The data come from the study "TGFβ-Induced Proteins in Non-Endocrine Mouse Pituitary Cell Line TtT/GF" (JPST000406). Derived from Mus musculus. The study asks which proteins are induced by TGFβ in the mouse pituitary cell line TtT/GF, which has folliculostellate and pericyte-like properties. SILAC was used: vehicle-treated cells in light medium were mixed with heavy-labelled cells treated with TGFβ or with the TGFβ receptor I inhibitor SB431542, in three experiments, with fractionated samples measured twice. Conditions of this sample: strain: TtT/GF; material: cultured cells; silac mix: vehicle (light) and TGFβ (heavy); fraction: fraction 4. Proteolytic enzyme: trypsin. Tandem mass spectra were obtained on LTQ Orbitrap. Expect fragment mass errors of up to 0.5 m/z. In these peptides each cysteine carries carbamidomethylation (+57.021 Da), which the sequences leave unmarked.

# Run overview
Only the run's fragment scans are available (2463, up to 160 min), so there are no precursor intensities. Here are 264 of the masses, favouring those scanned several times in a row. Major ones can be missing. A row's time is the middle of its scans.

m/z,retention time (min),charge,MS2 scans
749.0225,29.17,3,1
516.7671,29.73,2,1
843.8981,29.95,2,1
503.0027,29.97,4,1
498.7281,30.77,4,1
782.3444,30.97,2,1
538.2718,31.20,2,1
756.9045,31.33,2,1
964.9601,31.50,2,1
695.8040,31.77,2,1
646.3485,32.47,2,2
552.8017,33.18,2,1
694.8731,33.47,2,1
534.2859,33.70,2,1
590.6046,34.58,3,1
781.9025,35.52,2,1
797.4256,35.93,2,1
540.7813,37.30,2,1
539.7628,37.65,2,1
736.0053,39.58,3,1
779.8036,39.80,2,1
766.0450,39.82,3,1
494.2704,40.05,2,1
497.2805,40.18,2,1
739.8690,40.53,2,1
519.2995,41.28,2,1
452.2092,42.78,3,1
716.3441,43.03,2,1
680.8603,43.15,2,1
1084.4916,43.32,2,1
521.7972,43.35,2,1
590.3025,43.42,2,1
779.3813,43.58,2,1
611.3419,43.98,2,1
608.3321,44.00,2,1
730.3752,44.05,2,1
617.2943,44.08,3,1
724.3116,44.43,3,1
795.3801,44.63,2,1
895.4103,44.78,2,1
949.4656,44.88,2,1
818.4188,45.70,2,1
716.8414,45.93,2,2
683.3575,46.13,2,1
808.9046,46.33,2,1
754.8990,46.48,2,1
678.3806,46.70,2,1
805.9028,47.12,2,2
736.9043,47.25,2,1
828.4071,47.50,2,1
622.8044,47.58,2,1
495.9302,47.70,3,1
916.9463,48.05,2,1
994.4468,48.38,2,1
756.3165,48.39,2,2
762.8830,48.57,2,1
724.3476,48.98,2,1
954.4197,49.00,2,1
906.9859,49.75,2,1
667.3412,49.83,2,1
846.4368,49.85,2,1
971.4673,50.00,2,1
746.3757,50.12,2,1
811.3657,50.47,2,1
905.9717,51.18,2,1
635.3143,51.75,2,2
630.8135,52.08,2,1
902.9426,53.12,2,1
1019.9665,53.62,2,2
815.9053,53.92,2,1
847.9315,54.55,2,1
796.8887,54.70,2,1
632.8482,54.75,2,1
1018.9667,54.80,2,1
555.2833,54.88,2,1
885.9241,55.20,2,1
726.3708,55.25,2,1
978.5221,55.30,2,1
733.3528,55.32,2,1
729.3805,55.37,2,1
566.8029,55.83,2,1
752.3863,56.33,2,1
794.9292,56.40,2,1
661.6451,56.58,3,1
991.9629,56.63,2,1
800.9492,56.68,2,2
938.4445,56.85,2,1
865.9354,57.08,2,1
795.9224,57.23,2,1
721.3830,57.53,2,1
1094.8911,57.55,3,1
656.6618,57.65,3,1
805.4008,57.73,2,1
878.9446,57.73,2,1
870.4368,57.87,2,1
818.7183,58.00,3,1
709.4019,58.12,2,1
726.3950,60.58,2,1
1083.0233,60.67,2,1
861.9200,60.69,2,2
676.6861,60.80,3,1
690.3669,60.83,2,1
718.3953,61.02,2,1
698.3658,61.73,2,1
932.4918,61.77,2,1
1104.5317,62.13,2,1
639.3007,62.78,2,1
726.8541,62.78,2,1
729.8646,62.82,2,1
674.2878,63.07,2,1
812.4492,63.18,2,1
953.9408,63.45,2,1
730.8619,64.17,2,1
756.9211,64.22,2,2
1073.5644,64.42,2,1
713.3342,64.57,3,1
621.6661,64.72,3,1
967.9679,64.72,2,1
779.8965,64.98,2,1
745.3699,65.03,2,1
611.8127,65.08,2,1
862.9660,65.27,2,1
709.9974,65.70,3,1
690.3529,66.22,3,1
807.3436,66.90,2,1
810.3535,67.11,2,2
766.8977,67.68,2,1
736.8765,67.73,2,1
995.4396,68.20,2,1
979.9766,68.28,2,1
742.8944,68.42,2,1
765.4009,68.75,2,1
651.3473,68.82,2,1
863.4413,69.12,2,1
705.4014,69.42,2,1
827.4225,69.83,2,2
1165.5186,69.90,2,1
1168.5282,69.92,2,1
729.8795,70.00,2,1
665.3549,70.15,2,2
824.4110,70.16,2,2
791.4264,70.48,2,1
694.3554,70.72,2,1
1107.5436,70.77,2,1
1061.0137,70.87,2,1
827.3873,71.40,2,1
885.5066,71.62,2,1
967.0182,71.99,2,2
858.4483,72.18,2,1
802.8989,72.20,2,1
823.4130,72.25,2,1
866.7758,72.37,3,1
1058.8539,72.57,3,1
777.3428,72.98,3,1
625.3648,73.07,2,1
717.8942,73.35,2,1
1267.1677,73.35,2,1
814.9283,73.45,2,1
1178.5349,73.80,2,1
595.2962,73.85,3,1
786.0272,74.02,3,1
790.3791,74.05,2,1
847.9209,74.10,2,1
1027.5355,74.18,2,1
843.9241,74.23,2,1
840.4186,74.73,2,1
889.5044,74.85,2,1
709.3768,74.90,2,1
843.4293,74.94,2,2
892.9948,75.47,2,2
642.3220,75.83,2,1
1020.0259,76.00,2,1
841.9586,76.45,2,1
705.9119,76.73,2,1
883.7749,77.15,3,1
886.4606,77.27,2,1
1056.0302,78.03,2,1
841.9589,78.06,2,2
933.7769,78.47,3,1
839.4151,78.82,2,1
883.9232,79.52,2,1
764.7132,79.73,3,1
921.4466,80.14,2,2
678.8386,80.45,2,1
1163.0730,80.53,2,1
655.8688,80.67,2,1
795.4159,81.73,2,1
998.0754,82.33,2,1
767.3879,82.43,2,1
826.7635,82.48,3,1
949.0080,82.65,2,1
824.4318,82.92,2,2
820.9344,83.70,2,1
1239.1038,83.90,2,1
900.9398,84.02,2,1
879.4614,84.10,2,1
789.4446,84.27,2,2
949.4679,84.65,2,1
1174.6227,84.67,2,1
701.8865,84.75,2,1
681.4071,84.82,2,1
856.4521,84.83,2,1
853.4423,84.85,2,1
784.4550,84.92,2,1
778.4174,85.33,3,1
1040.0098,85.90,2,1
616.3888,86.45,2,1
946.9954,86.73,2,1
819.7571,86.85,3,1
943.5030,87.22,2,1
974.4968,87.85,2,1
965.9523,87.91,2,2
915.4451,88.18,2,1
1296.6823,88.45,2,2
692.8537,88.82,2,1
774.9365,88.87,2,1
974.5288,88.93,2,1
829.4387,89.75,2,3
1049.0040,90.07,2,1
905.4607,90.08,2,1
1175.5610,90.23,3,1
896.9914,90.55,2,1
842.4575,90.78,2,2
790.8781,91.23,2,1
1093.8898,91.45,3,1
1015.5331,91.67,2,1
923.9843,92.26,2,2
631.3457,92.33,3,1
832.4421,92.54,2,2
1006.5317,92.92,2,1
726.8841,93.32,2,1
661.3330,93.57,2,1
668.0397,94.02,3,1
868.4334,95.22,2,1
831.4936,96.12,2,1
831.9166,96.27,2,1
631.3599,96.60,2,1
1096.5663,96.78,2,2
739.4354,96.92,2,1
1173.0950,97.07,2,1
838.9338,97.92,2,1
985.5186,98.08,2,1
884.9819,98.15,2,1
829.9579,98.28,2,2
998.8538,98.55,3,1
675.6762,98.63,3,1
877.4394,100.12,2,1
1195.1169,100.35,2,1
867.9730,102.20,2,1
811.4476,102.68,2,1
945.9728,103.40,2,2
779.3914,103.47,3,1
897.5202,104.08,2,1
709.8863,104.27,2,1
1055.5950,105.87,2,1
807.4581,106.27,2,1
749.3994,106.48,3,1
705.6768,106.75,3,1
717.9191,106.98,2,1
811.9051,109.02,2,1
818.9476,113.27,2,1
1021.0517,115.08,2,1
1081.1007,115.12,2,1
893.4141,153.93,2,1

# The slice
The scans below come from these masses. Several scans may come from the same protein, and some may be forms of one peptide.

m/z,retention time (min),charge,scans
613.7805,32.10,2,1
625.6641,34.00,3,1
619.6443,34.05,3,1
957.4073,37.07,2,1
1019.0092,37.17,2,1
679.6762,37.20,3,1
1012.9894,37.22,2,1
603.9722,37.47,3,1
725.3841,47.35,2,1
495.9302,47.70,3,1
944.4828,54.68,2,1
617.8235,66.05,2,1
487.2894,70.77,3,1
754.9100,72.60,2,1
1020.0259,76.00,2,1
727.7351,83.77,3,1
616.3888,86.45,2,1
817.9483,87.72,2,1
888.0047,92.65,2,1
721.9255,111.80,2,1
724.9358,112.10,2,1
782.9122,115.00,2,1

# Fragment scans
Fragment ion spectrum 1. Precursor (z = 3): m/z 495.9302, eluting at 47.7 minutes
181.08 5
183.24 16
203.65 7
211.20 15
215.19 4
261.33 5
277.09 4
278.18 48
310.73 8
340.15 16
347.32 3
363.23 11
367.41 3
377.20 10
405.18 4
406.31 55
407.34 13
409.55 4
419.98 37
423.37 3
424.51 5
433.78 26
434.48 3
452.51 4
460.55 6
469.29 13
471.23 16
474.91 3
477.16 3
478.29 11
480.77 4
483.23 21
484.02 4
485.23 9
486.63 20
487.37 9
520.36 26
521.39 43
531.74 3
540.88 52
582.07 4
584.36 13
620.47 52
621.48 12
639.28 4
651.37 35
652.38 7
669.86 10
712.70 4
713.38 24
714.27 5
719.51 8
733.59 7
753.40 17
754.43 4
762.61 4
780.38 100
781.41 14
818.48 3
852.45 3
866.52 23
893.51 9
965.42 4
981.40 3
Ions assigned: y3++ at 203.65; y4++ at 261.33; y5++ at 310.73; y6++ at 367.41; b6++ at 377.20; y3 at 406.31; y3 isotope at 407.34; b7++ at 433.78; b8++ or a4 at 483.23; y4 at 521.39; b9++ at 540.88; y5 at 620.47; y11++ at 669.86; y6 at 733.59; b6 at 753.40; b6 isotope at 754.43; b7 at 866.52
Possible peptides:
1. FPEHELIVDPQR[Label:13C(6)] | 99%
Protein: Hypoxia up-regulated protein 1 (Hyou1, Q9JKR6)

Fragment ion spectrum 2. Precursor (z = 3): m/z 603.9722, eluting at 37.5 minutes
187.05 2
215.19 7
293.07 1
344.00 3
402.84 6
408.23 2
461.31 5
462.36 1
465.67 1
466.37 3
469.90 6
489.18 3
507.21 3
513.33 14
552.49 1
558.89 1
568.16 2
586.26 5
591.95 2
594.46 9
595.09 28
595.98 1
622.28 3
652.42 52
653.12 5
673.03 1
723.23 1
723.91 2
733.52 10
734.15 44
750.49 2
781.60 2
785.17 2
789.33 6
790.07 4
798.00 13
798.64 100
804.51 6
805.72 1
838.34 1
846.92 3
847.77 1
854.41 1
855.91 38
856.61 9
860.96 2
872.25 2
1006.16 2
Ions assigned: b2 at 215.19; y7++ at 402.84; y4 at 466.37; y8++ at 469.90; b4-H2O at 489.18; b4 at 507.21; y9++ at 513.33; y5 at 594.46; y10++ at 595.09; b5 at 622.28; y11++ at 652.42; y12++ at 734.15; y13++ at 798.64; y7 at 804.51; y14-H2O++ at 846.92; y14++ at 855.91
Possible peptides:
1. VDEYDYSK[Label:13C(6)]PIQGQQK[Label:13C(6)] | 99%
Protein: Succinate dehydrogenase [ubiquinone] flavoprotein subunit, mitochondrial (Sdha, Q8K2B3)

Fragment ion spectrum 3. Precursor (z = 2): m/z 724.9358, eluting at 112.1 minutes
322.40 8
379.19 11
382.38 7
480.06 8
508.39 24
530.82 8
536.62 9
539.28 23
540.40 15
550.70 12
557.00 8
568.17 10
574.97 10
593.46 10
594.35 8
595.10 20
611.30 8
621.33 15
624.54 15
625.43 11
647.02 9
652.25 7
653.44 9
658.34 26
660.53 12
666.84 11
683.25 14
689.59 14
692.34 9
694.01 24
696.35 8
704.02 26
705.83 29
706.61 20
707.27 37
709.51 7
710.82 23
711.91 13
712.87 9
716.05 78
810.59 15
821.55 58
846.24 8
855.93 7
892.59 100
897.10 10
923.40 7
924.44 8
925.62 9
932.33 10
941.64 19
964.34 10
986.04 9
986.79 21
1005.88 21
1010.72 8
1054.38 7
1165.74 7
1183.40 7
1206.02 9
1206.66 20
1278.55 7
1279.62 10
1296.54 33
Ions assigned: y3 at 379.19; y4 at 508.39; b5-H2O at 539.28; b6-NH3 at 611.30; y5 at 621.33; precursor-H2O++ at 716.05; b8-H2O at 810.59; y7 at 821.55; y8 at 892.59; b9-H2O at 923.40; b9-NH3 at 924.44; b9 at 941.64; y9 at 1005.88; b11-H2O at 1165.74; y11 at 1206.66; b12-H2O at 1278.55; b12-NH3 at 1279.62; b12 at 1296.54
Possible peptides:
1. IENSLASLLELLK[Label:13C(6)] | 99%
Protein: N-alpha-acetyltransferase 25, NatB auxiliary subunit (Naa25, Q8BWZ3)

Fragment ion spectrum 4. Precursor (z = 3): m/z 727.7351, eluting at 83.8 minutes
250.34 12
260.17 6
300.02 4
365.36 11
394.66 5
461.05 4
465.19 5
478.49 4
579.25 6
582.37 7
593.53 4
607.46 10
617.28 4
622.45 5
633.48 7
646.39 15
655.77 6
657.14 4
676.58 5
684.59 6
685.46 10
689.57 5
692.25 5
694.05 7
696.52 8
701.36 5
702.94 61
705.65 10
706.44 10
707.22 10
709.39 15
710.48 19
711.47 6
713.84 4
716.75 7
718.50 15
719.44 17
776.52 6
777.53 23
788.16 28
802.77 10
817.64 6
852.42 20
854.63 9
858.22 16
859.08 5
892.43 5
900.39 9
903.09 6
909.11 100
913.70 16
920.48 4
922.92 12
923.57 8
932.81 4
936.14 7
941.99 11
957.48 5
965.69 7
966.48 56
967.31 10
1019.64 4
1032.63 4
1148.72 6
Ions assigned: y2 at 250.34; b2 at 260.17; y3 at 365.36; b8++ at 461.05; y4 at 478.49; y5 at 607.46; b11++ at 646.39; b12++ at 702.94; y13++ at 716.75; y7 at 777.53; b14++ at 788.16; b15++ at 852.42; b16-H2O++ at 900.39; b16++ at 909.11; b8 at 920.48; b17++ at 966.48; y9 at 1019.64; y10 at 1148.72
Possible peptides:
1. R[Label:13C(6)]PFTQNLGLEELGIELDPK[Label:13C(6)] | 99%
Protein: Dihydrolipoyl dehydrogenase, mitochondrial (Dld, O08749)

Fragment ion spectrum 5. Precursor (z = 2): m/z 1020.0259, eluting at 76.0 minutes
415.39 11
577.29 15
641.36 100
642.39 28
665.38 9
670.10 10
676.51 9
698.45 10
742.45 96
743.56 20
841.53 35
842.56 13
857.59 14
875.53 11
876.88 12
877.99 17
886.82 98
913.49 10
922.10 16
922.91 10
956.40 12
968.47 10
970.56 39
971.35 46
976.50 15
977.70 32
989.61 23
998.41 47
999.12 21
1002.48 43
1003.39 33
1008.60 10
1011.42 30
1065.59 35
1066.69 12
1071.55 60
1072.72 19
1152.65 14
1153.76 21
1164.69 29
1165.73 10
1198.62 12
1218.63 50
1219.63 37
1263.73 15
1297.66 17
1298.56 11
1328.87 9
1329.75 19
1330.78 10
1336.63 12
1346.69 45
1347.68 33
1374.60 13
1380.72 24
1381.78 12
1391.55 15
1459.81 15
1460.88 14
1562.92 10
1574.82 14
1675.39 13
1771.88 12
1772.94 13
Ions assigned: y3 at 415.39; y5 at 641.36; y5 isotope at 642.39; a7 at 665.38; b7-NH3 at 676.51; y6 at 742.45; y6 isotope at 743.56; y7 at 841.53; y7 isotope at 842.56; y15++ at 886.82; y16++ at 922.10; b9 at 968.47; y8 at 970.56; y9 at 1071.55; y9 isotope at 1072.72; b11 at 1198.62; y10 at 1218.63; y10 isotope at 1219.63; b12 at 1297.66; b12 isotope at 1298.56; y11 at 1346.69; y11 isotope at 1347.68; b13-H2O at 1380.72; b13-H2O isotope at 1381.78; y12 at 1459.81; y12 isotope at 1460.88; y15 at 1771.88; y15 isotope at 1772.94
Possible peptides:
1. VPAPTNLQFTEVTPESFR[Label:13C(6)] | 99%
Protein: Collagen alpha-1(XII) chain (Col12a1, Q60847)

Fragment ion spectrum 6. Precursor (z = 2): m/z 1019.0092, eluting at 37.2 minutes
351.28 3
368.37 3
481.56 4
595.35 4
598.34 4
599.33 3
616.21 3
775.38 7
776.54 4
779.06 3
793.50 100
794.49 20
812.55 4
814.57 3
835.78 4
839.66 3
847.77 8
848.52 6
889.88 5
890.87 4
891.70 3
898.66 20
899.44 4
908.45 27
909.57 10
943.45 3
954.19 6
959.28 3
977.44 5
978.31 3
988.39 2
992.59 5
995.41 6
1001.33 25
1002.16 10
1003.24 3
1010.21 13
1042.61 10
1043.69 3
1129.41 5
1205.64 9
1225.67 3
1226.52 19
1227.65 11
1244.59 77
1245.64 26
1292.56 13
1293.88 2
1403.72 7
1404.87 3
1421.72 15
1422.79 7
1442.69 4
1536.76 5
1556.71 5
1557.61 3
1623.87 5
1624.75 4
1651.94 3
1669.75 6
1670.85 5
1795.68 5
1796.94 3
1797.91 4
Ions assigned: y3-NH3 at 351.28; y5 at 595.35; b6-H2O at 598.34; b6 at 616.21; y7-H2O at 775.38; y7-H2O isotope at 776.54; y7 at 793.50; y7 isotope at 794.49; y14++ at 812.55; y15++ at 847.77; y16++ at 898.66; y8 at 908.45; y8 isotope at 909.57; b9-H2O at 977.44; b9 at 995.41; precursor-H2O++ at 1010.21; y9 at 1042.61; y9 isotope at 1043.69; b10 at 1129.41; y10 at 1205.64; b11-H2O at 1226.52; b11-H2O isotope at 1227.65; b11 at 1244.59; b11 isotope at 1245.64; y11 at 1292.56; y12-H2O at 1403.72; y12-H2O isotope at 1404.87; y12 at 1421.72; y12 isotope at 1422.79; b13 at 1442.69; y13 at 1536.76; b14 at 1556.71; b14 isotope at 1557.61; y14 at 1623.87; y14 isotope at 1624.75; b15 at 1669.75; b15 isotope at 1670.85; b16 at 1797.91
Possible peptides:
1. LQTASDESYK[Label:13C(6)]DPTNIQSK[Label:13C(6)] | 99%
Protein: Spectrin alpha chain, non-erythrocytic 1 (Sptan1, P16546)

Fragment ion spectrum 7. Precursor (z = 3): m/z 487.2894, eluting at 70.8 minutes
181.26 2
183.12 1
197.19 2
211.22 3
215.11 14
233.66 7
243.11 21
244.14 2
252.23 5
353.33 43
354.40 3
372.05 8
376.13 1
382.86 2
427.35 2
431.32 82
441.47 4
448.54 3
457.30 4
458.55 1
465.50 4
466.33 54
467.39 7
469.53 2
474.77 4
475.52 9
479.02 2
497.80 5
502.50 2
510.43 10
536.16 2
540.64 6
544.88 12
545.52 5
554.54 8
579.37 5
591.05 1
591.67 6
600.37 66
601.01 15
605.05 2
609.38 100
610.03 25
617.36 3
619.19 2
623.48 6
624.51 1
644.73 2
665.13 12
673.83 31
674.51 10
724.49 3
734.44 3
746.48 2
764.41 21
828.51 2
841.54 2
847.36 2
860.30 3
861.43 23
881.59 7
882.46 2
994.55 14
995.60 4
Ions assigned: a2 at 215.11; y4++ at 233.66; b2 at 243.11; y2 at 252.23; y3 at 353.33; y3 isotope at 354.40; b3 at 372.05; b7++ at 441.47; a4 at 457.30; y4 at 466.33; y4 isotope at 467.39; b8++ at 497.80; y9++ at 544.88; b9++ at 554.54; y5 at 579.37; y10-H2O++ at 600.37; y10++ at 609.38; y11-H2O++ at 665.13; y11++ at 673.83; b6 at 734.44; y7 at 841.54; b7 at 881.59; b7 isotope at 882.46; b8 at 994.55; b8 isotope at 995.60
Possible peptides:
1. IEEIK[Label:13C(6)]DFLLTAR[Label:13C(6)] | 99%
Protein: Large ribosomal subunit protein eL38 (Rpl38, Q9JJI8)

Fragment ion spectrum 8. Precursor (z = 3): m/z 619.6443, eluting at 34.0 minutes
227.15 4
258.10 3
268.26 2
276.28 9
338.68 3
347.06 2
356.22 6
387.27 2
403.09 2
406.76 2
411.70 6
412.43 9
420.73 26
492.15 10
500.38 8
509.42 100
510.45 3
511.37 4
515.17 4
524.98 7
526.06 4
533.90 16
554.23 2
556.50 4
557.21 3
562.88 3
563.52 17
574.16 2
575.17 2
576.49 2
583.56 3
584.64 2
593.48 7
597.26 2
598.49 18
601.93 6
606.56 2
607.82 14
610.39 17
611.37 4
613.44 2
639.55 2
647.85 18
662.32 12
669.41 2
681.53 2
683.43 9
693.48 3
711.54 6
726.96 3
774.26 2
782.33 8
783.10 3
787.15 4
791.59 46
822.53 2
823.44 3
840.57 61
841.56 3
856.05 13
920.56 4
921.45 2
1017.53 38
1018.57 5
Ions assigned: y2 at 276.28; b7++ at 420.73; y4 at 492.15; y9-H2O++ at 500.38; y9++ at 509.42; b4 at 511.37; b9++ at 533.90; y5 at 563.52; b5-NH3 at 593.48; b10++ at 598.49; b5 at 610.39; b5 isotope at 611.37; b11++ at 647.85; y6 at 662.32; b12++ or a6 at 683.43; b6-H2O at 693.48; b6 at 711.54; b13++ at 726.96; y14++ at 787.15; y7 or b14++ at 791.59; b7-H2O at 822.53; b7-NH3 at 823.44; b7 at 840.57; b7 isotope at 841.56; b15++ or y15-H2O++ at 856.05; y8 at 920.56; y8 isotope at 921.45; y9 at 1017.53; y9 isotope at 1018.57
Possible peptides:
1. KRPEVTEPEEVASEEK | 99%
Protein: Monocarboxylate transporter 4 (Slc16a3, P57787)

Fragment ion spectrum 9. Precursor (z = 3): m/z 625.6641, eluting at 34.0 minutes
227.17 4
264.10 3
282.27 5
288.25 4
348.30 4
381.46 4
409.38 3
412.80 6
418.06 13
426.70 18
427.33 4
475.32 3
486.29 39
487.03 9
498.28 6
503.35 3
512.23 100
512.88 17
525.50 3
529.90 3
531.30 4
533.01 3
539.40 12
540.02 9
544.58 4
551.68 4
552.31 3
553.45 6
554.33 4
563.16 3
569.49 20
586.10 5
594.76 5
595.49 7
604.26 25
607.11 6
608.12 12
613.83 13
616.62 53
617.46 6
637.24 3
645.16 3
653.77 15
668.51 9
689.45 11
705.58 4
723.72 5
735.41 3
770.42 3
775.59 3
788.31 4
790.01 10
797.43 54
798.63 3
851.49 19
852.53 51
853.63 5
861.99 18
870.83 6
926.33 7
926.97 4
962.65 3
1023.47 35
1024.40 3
Ions assigned: y2 at 282.27; b7++ at 426.70; b8++ at 475.32; y4 at 498.28; y9++ at 512.23; b9++ at 540.02; y5-NH3 at 552.31; y5 at 569.49; b10++ at 604.26; b11++ at 653.77; y6 at 668.51; b12++ at 689.45; y14++ at 790.01; y7 at 797.43; y7 isotope at 798.63; b7 at 852.53; b7 isotope at 853.63; b15++ or y15-H2O++ at 861.99; y8 at 926.33; y9 at 1023.47; y9 isotope at 1024.40
Possible peptides:
1. K[Label:13C(6)]R[Label:13C(6)]PEVTEPEEVASEEK[Label:13C(6)] | 99%
Protein: Monocarboxylate transporter 4 (Slc16a3, P57787)

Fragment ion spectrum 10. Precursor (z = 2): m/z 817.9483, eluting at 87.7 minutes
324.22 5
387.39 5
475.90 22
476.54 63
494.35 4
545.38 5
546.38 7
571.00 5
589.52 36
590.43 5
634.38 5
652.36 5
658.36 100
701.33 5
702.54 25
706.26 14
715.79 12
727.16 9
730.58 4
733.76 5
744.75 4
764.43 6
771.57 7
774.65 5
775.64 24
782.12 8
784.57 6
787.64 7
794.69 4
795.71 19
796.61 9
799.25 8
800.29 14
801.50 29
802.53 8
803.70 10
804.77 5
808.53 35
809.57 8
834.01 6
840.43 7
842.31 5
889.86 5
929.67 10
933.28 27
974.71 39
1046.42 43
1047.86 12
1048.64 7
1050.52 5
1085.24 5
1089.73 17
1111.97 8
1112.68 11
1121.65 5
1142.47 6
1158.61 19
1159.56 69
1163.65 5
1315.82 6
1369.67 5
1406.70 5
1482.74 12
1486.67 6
Ions assigned: y4 at 476.54; y9++ at 545.38; b5 at 546.38; y5 at 589.52; y5 isotope at 590.43; y11++ at 658.36; y6 at 702.54; b6 at 706.26; y12++ at 715.79; y7-NH3 at 784.57; y7 at 801.50; y7 isotope at 802.53; precursor-H2O++ at 808.53; y8 at 929.67; b8 at 933.28; b9 at 1046.42; y9 at 1089.73; b10-NH3 at 1142.47; b10 at 1159.56; y11 at 1315.82; b12 at 1369.67; b13 at 1482.74
Possible peptides:
1. FGDPECQVILPLLK[Label:13C(6)] | 99%
Protein: Trifunctional purine biosynthetic protein adenosine-3 (Gart, Q64737)

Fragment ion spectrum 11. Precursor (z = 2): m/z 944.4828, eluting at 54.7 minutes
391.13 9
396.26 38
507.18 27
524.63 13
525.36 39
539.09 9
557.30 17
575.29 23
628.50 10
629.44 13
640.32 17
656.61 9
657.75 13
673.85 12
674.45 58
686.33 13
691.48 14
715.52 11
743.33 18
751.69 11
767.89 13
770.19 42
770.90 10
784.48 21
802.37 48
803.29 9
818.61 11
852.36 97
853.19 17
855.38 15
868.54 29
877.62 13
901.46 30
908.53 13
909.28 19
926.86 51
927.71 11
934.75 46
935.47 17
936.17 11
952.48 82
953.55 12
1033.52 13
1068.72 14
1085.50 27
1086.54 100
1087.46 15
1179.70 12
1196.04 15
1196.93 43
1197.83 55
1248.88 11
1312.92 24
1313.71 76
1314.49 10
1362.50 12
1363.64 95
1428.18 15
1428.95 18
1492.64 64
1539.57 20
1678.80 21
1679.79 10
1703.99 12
Ions assigned: y3 at 396.26; y4-H2O at 507.18; y4 at 525.36; b5-H2O at 557.30; b5 at 575.29; y5 at 640.32; b6 at 674.45; b7-H2O at 784.48; b7 at 802.37; b7 isotope at 803.29; y14++ at 852.36; y7 at 855.38; b15++ at 868.54; a8 at 908.53; y8 at 952.48; y8 isotope at 953.55; b9 at 1033.52; y9 at 1086.54; y9 isotope at 1087.46; y11 at 1313.71; b12 at 1363.64; b13 at 1492.64; b14 at 1678.80; b14 isotope at 1679.79; y14 at 1703.99
Possible peptides:
1. ALFQDVQK[Label:13C(6)]PSQDEWGK[Label:13C(6)] | 99%
Protein: Ferritin light chain 1 (Ftl1, P29391)

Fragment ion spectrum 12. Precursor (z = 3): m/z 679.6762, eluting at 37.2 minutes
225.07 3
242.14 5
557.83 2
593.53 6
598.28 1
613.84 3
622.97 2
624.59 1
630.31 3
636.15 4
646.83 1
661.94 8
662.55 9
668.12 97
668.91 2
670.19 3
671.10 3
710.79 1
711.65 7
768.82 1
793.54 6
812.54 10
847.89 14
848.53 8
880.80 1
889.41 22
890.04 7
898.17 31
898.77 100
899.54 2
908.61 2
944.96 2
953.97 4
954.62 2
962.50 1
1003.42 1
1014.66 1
Same neutral mass as scan 6, in a different charge state and at about the same time. The peaks in common include scan 6's y7, y14++, y15++ and y16++.
Ions assigned: b2-NH3 at 225.07; b2 at 242.14; b11-H2O++ at 613.84; b12-H2O++ at 662.55; y12++ at 711.65; y7 at 793.54; y14++ at 812.54; y15++ at 847.89; y16-H2O++ at 889.41; y16++ at 898.77
Possible peptides:
1. LQTASDESYK[Label:13C(6)]DPTNIQSK[Label:13C(6)] | 99%
Protein: Spectrin alpha chain, non-erythrocytic 1 (Sptan1, P16546)

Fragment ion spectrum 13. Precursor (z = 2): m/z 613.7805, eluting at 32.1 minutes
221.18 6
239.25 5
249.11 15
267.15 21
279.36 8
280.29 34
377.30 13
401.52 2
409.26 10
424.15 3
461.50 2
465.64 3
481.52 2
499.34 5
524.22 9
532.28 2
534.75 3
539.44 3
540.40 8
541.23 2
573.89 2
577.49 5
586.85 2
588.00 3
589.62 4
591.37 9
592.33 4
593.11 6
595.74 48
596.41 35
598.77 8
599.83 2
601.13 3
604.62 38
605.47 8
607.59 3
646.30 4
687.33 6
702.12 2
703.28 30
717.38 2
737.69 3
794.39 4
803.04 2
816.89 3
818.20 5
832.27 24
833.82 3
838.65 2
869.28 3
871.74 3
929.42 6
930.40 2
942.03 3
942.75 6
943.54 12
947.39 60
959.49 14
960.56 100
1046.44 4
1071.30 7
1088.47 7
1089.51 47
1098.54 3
Ions assigned: a2 at 239.25; b2-H2O at 249.11; b2 at 267.15; y2 at 280.29; b3-H2O at 377.30; y3 at 409.26; b4 at 524.22; y4 at 540.40; y4 isotope at 541.23; precursor-H2O++ at 604.62; b5 at 687.33; y5 at 703.28; y6 at 832.27; b7-H2O at 929.42; y7-NH3 at 943.54; b7 at 947.39; y7 at 960.56; b8 at 1046.44; y8 at 1089.51
Possible peptides:
1. HEQEYMEVR[Label:13C(6)] | 99%
Protein: Transmembrane emp24 domain-containing protein 2 (Tmed2, Q9R0Q3)

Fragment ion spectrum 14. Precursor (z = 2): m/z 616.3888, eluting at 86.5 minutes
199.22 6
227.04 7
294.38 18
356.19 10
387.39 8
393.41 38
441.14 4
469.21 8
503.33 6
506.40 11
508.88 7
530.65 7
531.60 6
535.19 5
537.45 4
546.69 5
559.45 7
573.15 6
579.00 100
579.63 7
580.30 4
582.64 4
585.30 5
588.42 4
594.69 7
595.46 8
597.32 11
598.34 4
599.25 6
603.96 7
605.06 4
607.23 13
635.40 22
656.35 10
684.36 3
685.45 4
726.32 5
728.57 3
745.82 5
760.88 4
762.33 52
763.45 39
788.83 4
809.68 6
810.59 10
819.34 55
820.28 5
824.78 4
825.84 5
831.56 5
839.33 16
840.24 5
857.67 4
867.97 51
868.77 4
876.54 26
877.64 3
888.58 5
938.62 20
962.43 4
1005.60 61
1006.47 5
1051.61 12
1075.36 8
Ions assigned: a2 at 199.22; b2 at 227.04; y2 at 294.38; b3 at 356.19; y3 at 393.41; b4 at 469.21; y8++ at 503.33; y4 at 506.40; b5-NH3 at 580.30; b5 at 597.32; b5 isotope at 598.34; precursor-H2O++ at 607.23; y5 at 635.40; b6 at 726.32; y6 at 763.45; b7 at 839.33; b7 isotope at 840.24; y7 at 876.54; y7 isotope at 877.64; b8 at 938.62; y8 at 1005.60; y8 isotope at 1006.47; b9 at 1051.61
Possible peptides:
1. LLELQELVLR[Label:13C(6)] | 99%
Protein: Golgin subfamily A member 2 (Golga2, Q921M4)

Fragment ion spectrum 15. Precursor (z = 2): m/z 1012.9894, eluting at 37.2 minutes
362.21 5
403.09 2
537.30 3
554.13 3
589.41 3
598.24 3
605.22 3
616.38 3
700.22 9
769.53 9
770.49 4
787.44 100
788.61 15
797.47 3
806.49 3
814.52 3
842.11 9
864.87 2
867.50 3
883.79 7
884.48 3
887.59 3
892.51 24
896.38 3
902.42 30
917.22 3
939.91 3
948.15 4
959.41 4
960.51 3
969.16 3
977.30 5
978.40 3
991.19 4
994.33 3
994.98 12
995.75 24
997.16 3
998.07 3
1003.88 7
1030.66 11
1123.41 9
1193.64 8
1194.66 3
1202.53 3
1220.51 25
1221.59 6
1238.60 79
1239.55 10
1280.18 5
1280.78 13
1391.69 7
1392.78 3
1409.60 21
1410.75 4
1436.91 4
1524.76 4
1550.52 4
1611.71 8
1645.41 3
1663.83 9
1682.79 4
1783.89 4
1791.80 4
Relative to scan 6, this peptide measures about 12.04 Da lighter. The peaks in common include that scan's b6. Moved by the same mass: scan 6's y9 to 1030.66, y10 to 1193.64, y11 to 1280.78, y12 to 1409.60, y13 to 1524.76.
Ions assigned: y3 at 362.21; y5 at 589.41; b6-H2O at 598.24; b6 at 616.38; y7-H2O at 769.53; y7 at 787.44; y7 isotope at 788.61; y14++ at 806.49; b8-H2O at 814.52; y15++ at 842.11; y8-H2O at 884.48; y16++ at 892.51; y8 at 902.42; b9-H2O at 977.30; y9 at 1030.66; b10 at 1123.41; y10 at 1193.64; y10 isotope at 1194.66; b11-H2O at 1220.51; b11 at 1238.60; b11 isotope at 1239.55; y11 at 1280.78; y12-H2O at 1391.69; y12 at 1409.60; y12 isotope at 1410.75; y13 at 1524.76; b14 at 1550.52; y14 at 1611.71; b15 at 1663.83; y15 at 1682.79; y16 at 1783.89; b16 at 1791.80
Possible peptides:
1. LQTASDESYKDPTNIQSK | 99%
Protein: Spectrin alpha chain, non-erythrocytic 1 (Sptan1, P16546)

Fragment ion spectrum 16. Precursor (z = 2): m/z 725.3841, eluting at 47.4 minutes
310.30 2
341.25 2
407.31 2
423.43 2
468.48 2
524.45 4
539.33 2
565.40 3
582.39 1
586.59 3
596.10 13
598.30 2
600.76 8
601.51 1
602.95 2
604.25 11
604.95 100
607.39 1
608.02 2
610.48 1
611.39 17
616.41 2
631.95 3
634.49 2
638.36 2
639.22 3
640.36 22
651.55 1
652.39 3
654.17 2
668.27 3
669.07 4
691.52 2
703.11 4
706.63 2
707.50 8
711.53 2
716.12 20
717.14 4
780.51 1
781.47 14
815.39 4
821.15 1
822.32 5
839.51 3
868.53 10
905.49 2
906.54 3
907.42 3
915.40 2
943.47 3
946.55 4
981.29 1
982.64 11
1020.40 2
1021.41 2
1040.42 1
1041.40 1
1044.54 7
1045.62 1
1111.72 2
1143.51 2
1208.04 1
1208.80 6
Ions assigned: y3 at 423.43; b5 at 468.48; y4 at 524.45; b6-NH3 at 565.40; y11-H2O++ at 596.10; y11++ at 604.95; y5 at 611.39; y12++ at 640.36; b7-NH3 at 652.39; y6-NH3 at 707.50; precursor-H2O++ at 716.12; y7 at 781.47; b9-NH3 at 822.32; b9 at 839.51; y8 at 868.53; y9 at 982.64; y10 at 1111.72; y11 at 1208.80
Possible peptides:
1. LGAPENSGISTLER[Label:13C(6)] | 99%
Protein: FERM, ARHGEF and pleckstrin domain-containing protein 1 (Farp1, F8VPU2)

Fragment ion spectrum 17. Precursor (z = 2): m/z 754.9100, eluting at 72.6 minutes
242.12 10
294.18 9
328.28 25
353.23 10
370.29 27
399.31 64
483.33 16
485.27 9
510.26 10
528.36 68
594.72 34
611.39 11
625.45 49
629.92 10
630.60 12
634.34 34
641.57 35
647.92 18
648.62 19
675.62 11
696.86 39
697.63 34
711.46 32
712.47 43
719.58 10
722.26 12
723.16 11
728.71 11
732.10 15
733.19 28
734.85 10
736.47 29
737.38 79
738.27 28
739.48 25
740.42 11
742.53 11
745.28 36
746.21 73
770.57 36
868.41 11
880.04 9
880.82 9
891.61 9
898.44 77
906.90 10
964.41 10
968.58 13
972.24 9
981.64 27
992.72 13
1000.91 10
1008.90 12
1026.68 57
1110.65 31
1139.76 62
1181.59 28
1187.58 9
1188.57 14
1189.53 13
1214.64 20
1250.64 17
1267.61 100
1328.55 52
Ions assigned: b2 at 242.12; y2 at 328.28; b3-NH3 at 353.23; b3 at 370.29; y3 at 399.31; b4 at 483.33; y4-H2O at 510.26; y4 at 528.36; b5 at 611.39; y10++ at 634.34; y5 at 641.57; precursor-H2O++ at 746.21; y6 at 770.57; b7 at 868.41; y7 at 898.44; b8 at 981.64; y8 at 1026.68; b9 at 1110.65; y9 at 1139.76; b10 at 1181.59; y10-NH3 at 1250.64; y10 at 1267.61; b11 at 1328.55
Possible peptides:
1. LQQLQQELEAFR[Label:13C(6)] | 99%
Protein: Tyrosine-protein phosphatase non-receptor type 23 (Ptpn23, Q6PB44)

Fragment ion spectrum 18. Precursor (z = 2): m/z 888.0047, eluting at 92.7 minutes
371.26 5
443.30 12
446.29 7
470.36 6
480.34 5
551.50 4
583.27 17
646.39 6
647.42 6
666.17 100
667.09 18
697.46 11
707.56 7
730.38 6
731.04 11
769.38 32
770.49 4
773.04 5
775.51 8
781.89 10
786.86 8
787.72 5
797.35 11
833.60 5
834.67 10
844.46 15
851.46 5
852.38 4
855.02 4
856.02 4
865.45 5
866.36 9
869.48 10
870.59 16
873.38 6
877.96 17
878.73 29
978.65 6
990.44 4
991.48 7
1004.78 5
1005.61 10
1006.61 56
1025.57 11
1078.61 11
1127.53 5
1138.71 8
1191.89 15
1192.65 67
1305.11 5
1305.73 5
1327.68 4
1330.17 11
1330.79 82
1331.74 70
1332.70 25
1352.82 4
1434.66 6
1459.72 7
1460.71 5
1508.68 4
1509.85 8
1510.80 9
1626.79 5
Ions assigned: y8-H2O++ at 446.29; b4 at 470.36; b5 at 583.27; y6 at 697.46; b6 at 769.38; b6 isotope at 770.49; y13-H2O++ at 773.04; y13++ at 781.89; b7 at 866.36; precursor-H2O++ at 878.73; y9 at 1006.61; b9 at 1078.61; y10 at 1192.65; y11 at 1305.73; y12 at 1434.66; b13 at 1508.68
Possible peptides:
1. VIQEIWPVLSETLNK[Label:13C(6)] | 99%
Protein: Transportin-3 (Tnpo3, Q6P2B1)

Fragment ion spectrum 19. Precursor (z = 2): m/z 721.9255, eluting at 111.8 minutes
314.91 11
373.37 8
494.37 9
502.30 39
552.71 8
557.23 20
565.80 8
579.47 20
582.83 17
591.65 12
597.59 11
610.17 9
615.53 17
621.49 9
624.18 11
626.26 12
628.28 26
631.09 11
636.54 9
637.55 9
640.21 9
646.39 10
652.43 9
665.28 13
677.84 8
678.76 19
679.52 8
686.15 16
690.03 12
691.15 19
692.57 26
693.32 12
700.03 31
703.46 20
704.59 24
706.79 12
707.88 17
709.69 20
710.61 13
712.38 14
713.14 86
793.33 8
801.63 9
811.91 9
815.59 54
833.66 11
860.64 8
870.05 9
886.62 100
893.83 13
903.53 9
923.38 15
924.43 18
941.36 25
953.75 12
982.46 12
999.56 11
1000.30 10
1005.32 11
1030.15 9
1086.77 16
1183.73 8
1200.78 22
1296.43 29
Relative to scan 3, the neutral mass is about 6.02 Da lighter. The peaks in common include scan 3's b9. Shifted by that mass: that scan's y3 to 373.37, y4 to 502.30, y5 to 615.53, y7 to 815.59, y8 to 886.62.
Ions assigned: y3 at 373.37; y4 at 502.30; b5 at 557.23; y5 at 615.53; b6 at 628.28; precursor-H2O++ at 713.14; y7 at 815.59; y8 at 886.62; b9-NH3 at 924.43; b9 at 941.36; y9 at 999.56; y10 at 1086.77; y11 at 1200.78
Possible peptides:
1. IENSLASLLELLK | 99%
Protein: N-alpha-acetyltransferase 25, NatB auxiliary subunit (Naa25, Q8BWZ3)

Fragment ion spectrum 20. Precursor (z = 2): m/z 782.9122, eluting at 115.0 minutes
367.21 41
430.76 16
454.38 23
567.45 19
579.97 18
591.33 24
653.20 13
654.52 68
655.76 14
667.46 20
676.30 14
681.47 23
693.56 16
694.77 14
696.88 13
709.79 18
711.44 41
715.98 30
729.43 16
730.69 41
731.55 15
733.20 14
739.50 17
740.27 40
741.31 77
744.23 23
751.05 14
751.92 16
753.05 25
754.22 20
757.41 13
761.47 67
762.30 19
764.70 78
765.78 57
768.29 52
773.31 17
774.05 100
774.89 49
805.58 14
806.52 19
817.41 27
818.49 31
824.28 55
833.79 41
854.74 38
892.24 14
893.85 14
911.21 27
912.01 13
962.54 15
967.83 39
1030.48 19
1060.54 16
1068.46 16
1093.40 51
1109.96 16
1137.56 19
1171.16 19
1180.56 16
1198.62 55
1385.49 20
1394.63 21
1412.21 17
Ions assigned: y3 at 367.21; y4 at 454.38; y5 at 567.45; y6 at 654.52; b6 at 711.44; y13++ at 739.50; y7 at 741.31; precursor-H2O++ at 774.05; b7-H2O at 806.52; b7 at 824.28; y8 at 854.74; y9 at 967.83; b11-H2O at 1180.56; b11 at 1198.62; b13-H2O at 1394.63
Possible peptides:
1. SFFSEIISSISDVK[Label:13C(6)] | 99%
Protein: Serine/threonine-protein phosphatase 2A 55 kDa regulatory subunit B alpha isoform (Ppp2r2a, Q6P1F6) (or a close relative)

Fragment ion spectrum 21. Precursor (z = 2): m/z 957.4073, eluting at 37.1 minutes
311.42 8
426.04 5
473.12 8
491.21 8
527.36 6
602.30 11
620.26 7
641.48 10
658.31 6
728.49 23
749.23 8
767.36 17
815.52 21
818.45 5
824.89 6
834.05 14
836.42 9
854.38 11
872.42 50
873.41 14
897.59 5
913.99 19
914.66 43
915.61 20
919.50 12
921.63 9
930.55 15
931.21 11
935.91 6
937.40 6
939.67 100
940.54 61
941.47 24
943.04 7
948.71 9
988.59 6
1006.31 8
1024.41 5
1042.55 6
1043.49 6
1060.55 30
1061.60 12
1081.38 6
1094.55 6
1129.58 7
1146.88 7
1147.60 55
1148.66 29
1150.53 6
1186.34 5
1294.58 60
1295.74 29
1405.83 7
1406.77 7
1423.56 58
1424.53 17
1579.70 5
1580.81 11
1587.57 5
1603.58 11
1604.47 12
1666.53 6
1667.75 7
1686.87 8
Ions assigned: y3 at 311.42; b5-H2O at 473.12; b5 at 491.21; y5 at 527.36; b6-H2O at 602.30; b6 at 620.26; y6 at 641.48; y7 at 728.49; b7-H2O at 749.23; b7 at 767.36; y8 at 815.52; y17-H2O++ at 824.89; y17++ at 834.05; b8-H2O at 836.42; b8 at 854.38; y9 at 872.42; y9 isotope at 873.41; y18++ at 913.99; b9-H2O at 937.40; precursor-H2O++ at 948.71; b10-H2O at 1024.41; y11-NH3 at 1043.49; y11 at 1060.55; y11 isotope at 1061.60; b11-H2O at 1081.38; y12-H2O at 1129.58; y12 at 1147.60; y12 isotope at 1148.66; y13 at 1294.58; y13 isotope at 1295.74; y14-NH3 at 1406.77; y14 at 1423.56; y14 isotope at 1424.53; y16 at 1579.70; b16 at 1603.58; b16 isotope at 1604.47
Possible peptides:
1. SCSGVEFSTSGSSNTDTGK[Label:13C(6)] | 99%
Protein: Non-selective voltage-gated ion channel VDAC2 (Vdac2, Q60930)

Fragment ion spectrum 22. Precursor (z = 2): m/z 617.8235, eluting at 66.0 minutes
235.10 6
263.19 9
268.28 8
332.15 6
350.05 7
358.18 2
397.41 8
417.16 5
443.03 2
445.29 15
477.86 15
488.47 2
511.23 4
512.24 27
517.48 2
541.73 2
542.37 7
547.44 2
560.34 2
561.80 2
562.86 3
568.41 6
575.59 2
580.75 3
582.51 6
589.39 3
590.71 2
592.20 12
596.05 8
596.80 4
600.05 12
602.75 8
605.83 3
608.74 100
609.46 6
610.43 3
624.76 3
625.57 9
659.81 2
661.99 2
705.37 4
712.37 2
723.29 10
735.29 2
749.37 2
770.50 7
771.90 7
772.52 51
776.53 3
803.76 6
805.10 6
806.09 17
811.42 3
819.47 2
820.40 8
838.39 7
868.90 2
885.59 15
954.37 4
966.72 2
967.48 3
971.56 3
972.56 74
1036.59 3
Ions assigned: a2 at 235.10; b2 at 263.19; y2 at 268.28; b3-H2O at 332.15; y3 at 397.41; b4-H2O at 445.29; y8-H2O++ at 477.86; y4 at 512.24; b5-H2O at 592.20; precursor-H2O++ at 608.74; y5 at 625.57; b6-H2O at 705.37; b6 at 723.29; y6 at 772.52; b7-H2O at 820.40; b7 at 838.39; y7 at 885.59; b8 at 967.48; y8 at 972.56; b9-H2O at 1036.59
Possible peptides:
1. VYSLFLDESR[Label:13C(6)] | 99%
Protein: RuvB-like 2 (Ruvbl2, Q9WTM5)

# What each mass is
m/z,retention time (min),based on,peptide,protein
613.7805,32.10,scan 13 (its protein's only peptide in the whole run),HEQEYMEVR[Label:13C(6)],Tmed2 (rests on one peptide)
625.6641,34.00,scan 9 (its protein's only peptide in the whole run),K[Label:13C(6)]R[Label:13C(6)]PEVTEPEEVASEEK[Label:13C(6)],Slc16a3 (rests on one peptide)
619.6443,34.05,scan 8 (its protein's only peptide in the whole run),KRPEVTEPEEVASEEK,Slc16a3 (rests on one peptide)
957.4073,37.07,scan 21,SCSGVEFSTSGSSNTDTGK[Label:13C(6)],Vdac2
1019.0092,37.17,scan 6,LQTASDESYK[Label:13C(6)]DPTNIQSK[Label:13C(6)],Sptan1
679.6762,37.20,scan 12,LQTASDESYK[Label:13C(6)]DPTNIQSK[Label:13C(6)],Sptan1
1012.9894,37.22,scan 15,LQTASDESYKDPTNIQSK,Sptan1
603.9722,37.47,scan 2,VDEYDYSK[Label:13C(6)]PIQGQQK[Label:13C(6)],Sdha
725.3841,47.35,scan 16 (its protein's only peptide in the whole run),LGAPENSGISTLER[Label:13C(6)],Farp1 (rests on one peptide)
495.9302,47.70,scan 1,FPEHELIVDPQR[Label:13C(6)],Hyou1
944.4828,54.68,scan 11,ALFQDVQK[Label:13C(6)]PSQDEWGK[Label:13C(6)],Ftl1
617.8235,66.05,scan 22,VYSLFLDESR[Label:13C(6)],Ruvbl2
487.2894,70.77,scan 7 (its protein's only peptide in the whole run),IEEIK[Label:13C(6)]DFLLTAR[Label:13C(6)],Rpl38 (rests on one peptide)
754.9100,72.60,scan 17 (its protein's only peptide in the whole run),LQQLQQELEAFR[Label:13C(6)],Ptpn23 (rests on one peptide)
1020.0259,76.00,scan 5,VPAPTNLQFTEVTPESFR[Label:13C(6)],Col12a1
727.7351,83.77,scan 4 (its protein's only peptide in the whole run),R[Label:13C(6)]PFTQNLGLEELGIELDPK[Label:13C(6)],Dld (rests on one peptide)
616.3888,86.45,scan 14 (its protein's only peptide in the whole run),LLELQELVLR[Label:13C(6)],Golga2 (rests on one peptide)
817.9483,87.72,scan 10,FGDPECQVILPLLK[Label:13C(6)],Gart
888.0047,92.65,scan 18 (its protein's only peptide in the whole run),VIQEIWPVLSETLNK[Label:13C(6)],Tnpo3 (rests on one peptide)
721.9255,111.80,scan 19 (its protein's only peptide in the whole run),IENSLASLLELLK,Naa25 (rests on one peptide)
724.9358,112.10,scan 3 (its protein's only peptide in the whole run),IENSLASLLELLK[Label:13C(6)],Naa25 (rests on one peptide)
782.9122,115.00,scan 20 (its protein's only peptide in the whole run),SFFSEIISSISDVK[Label:13C(6)],Ppp2r2a (or a close relative) (rests on one peptide)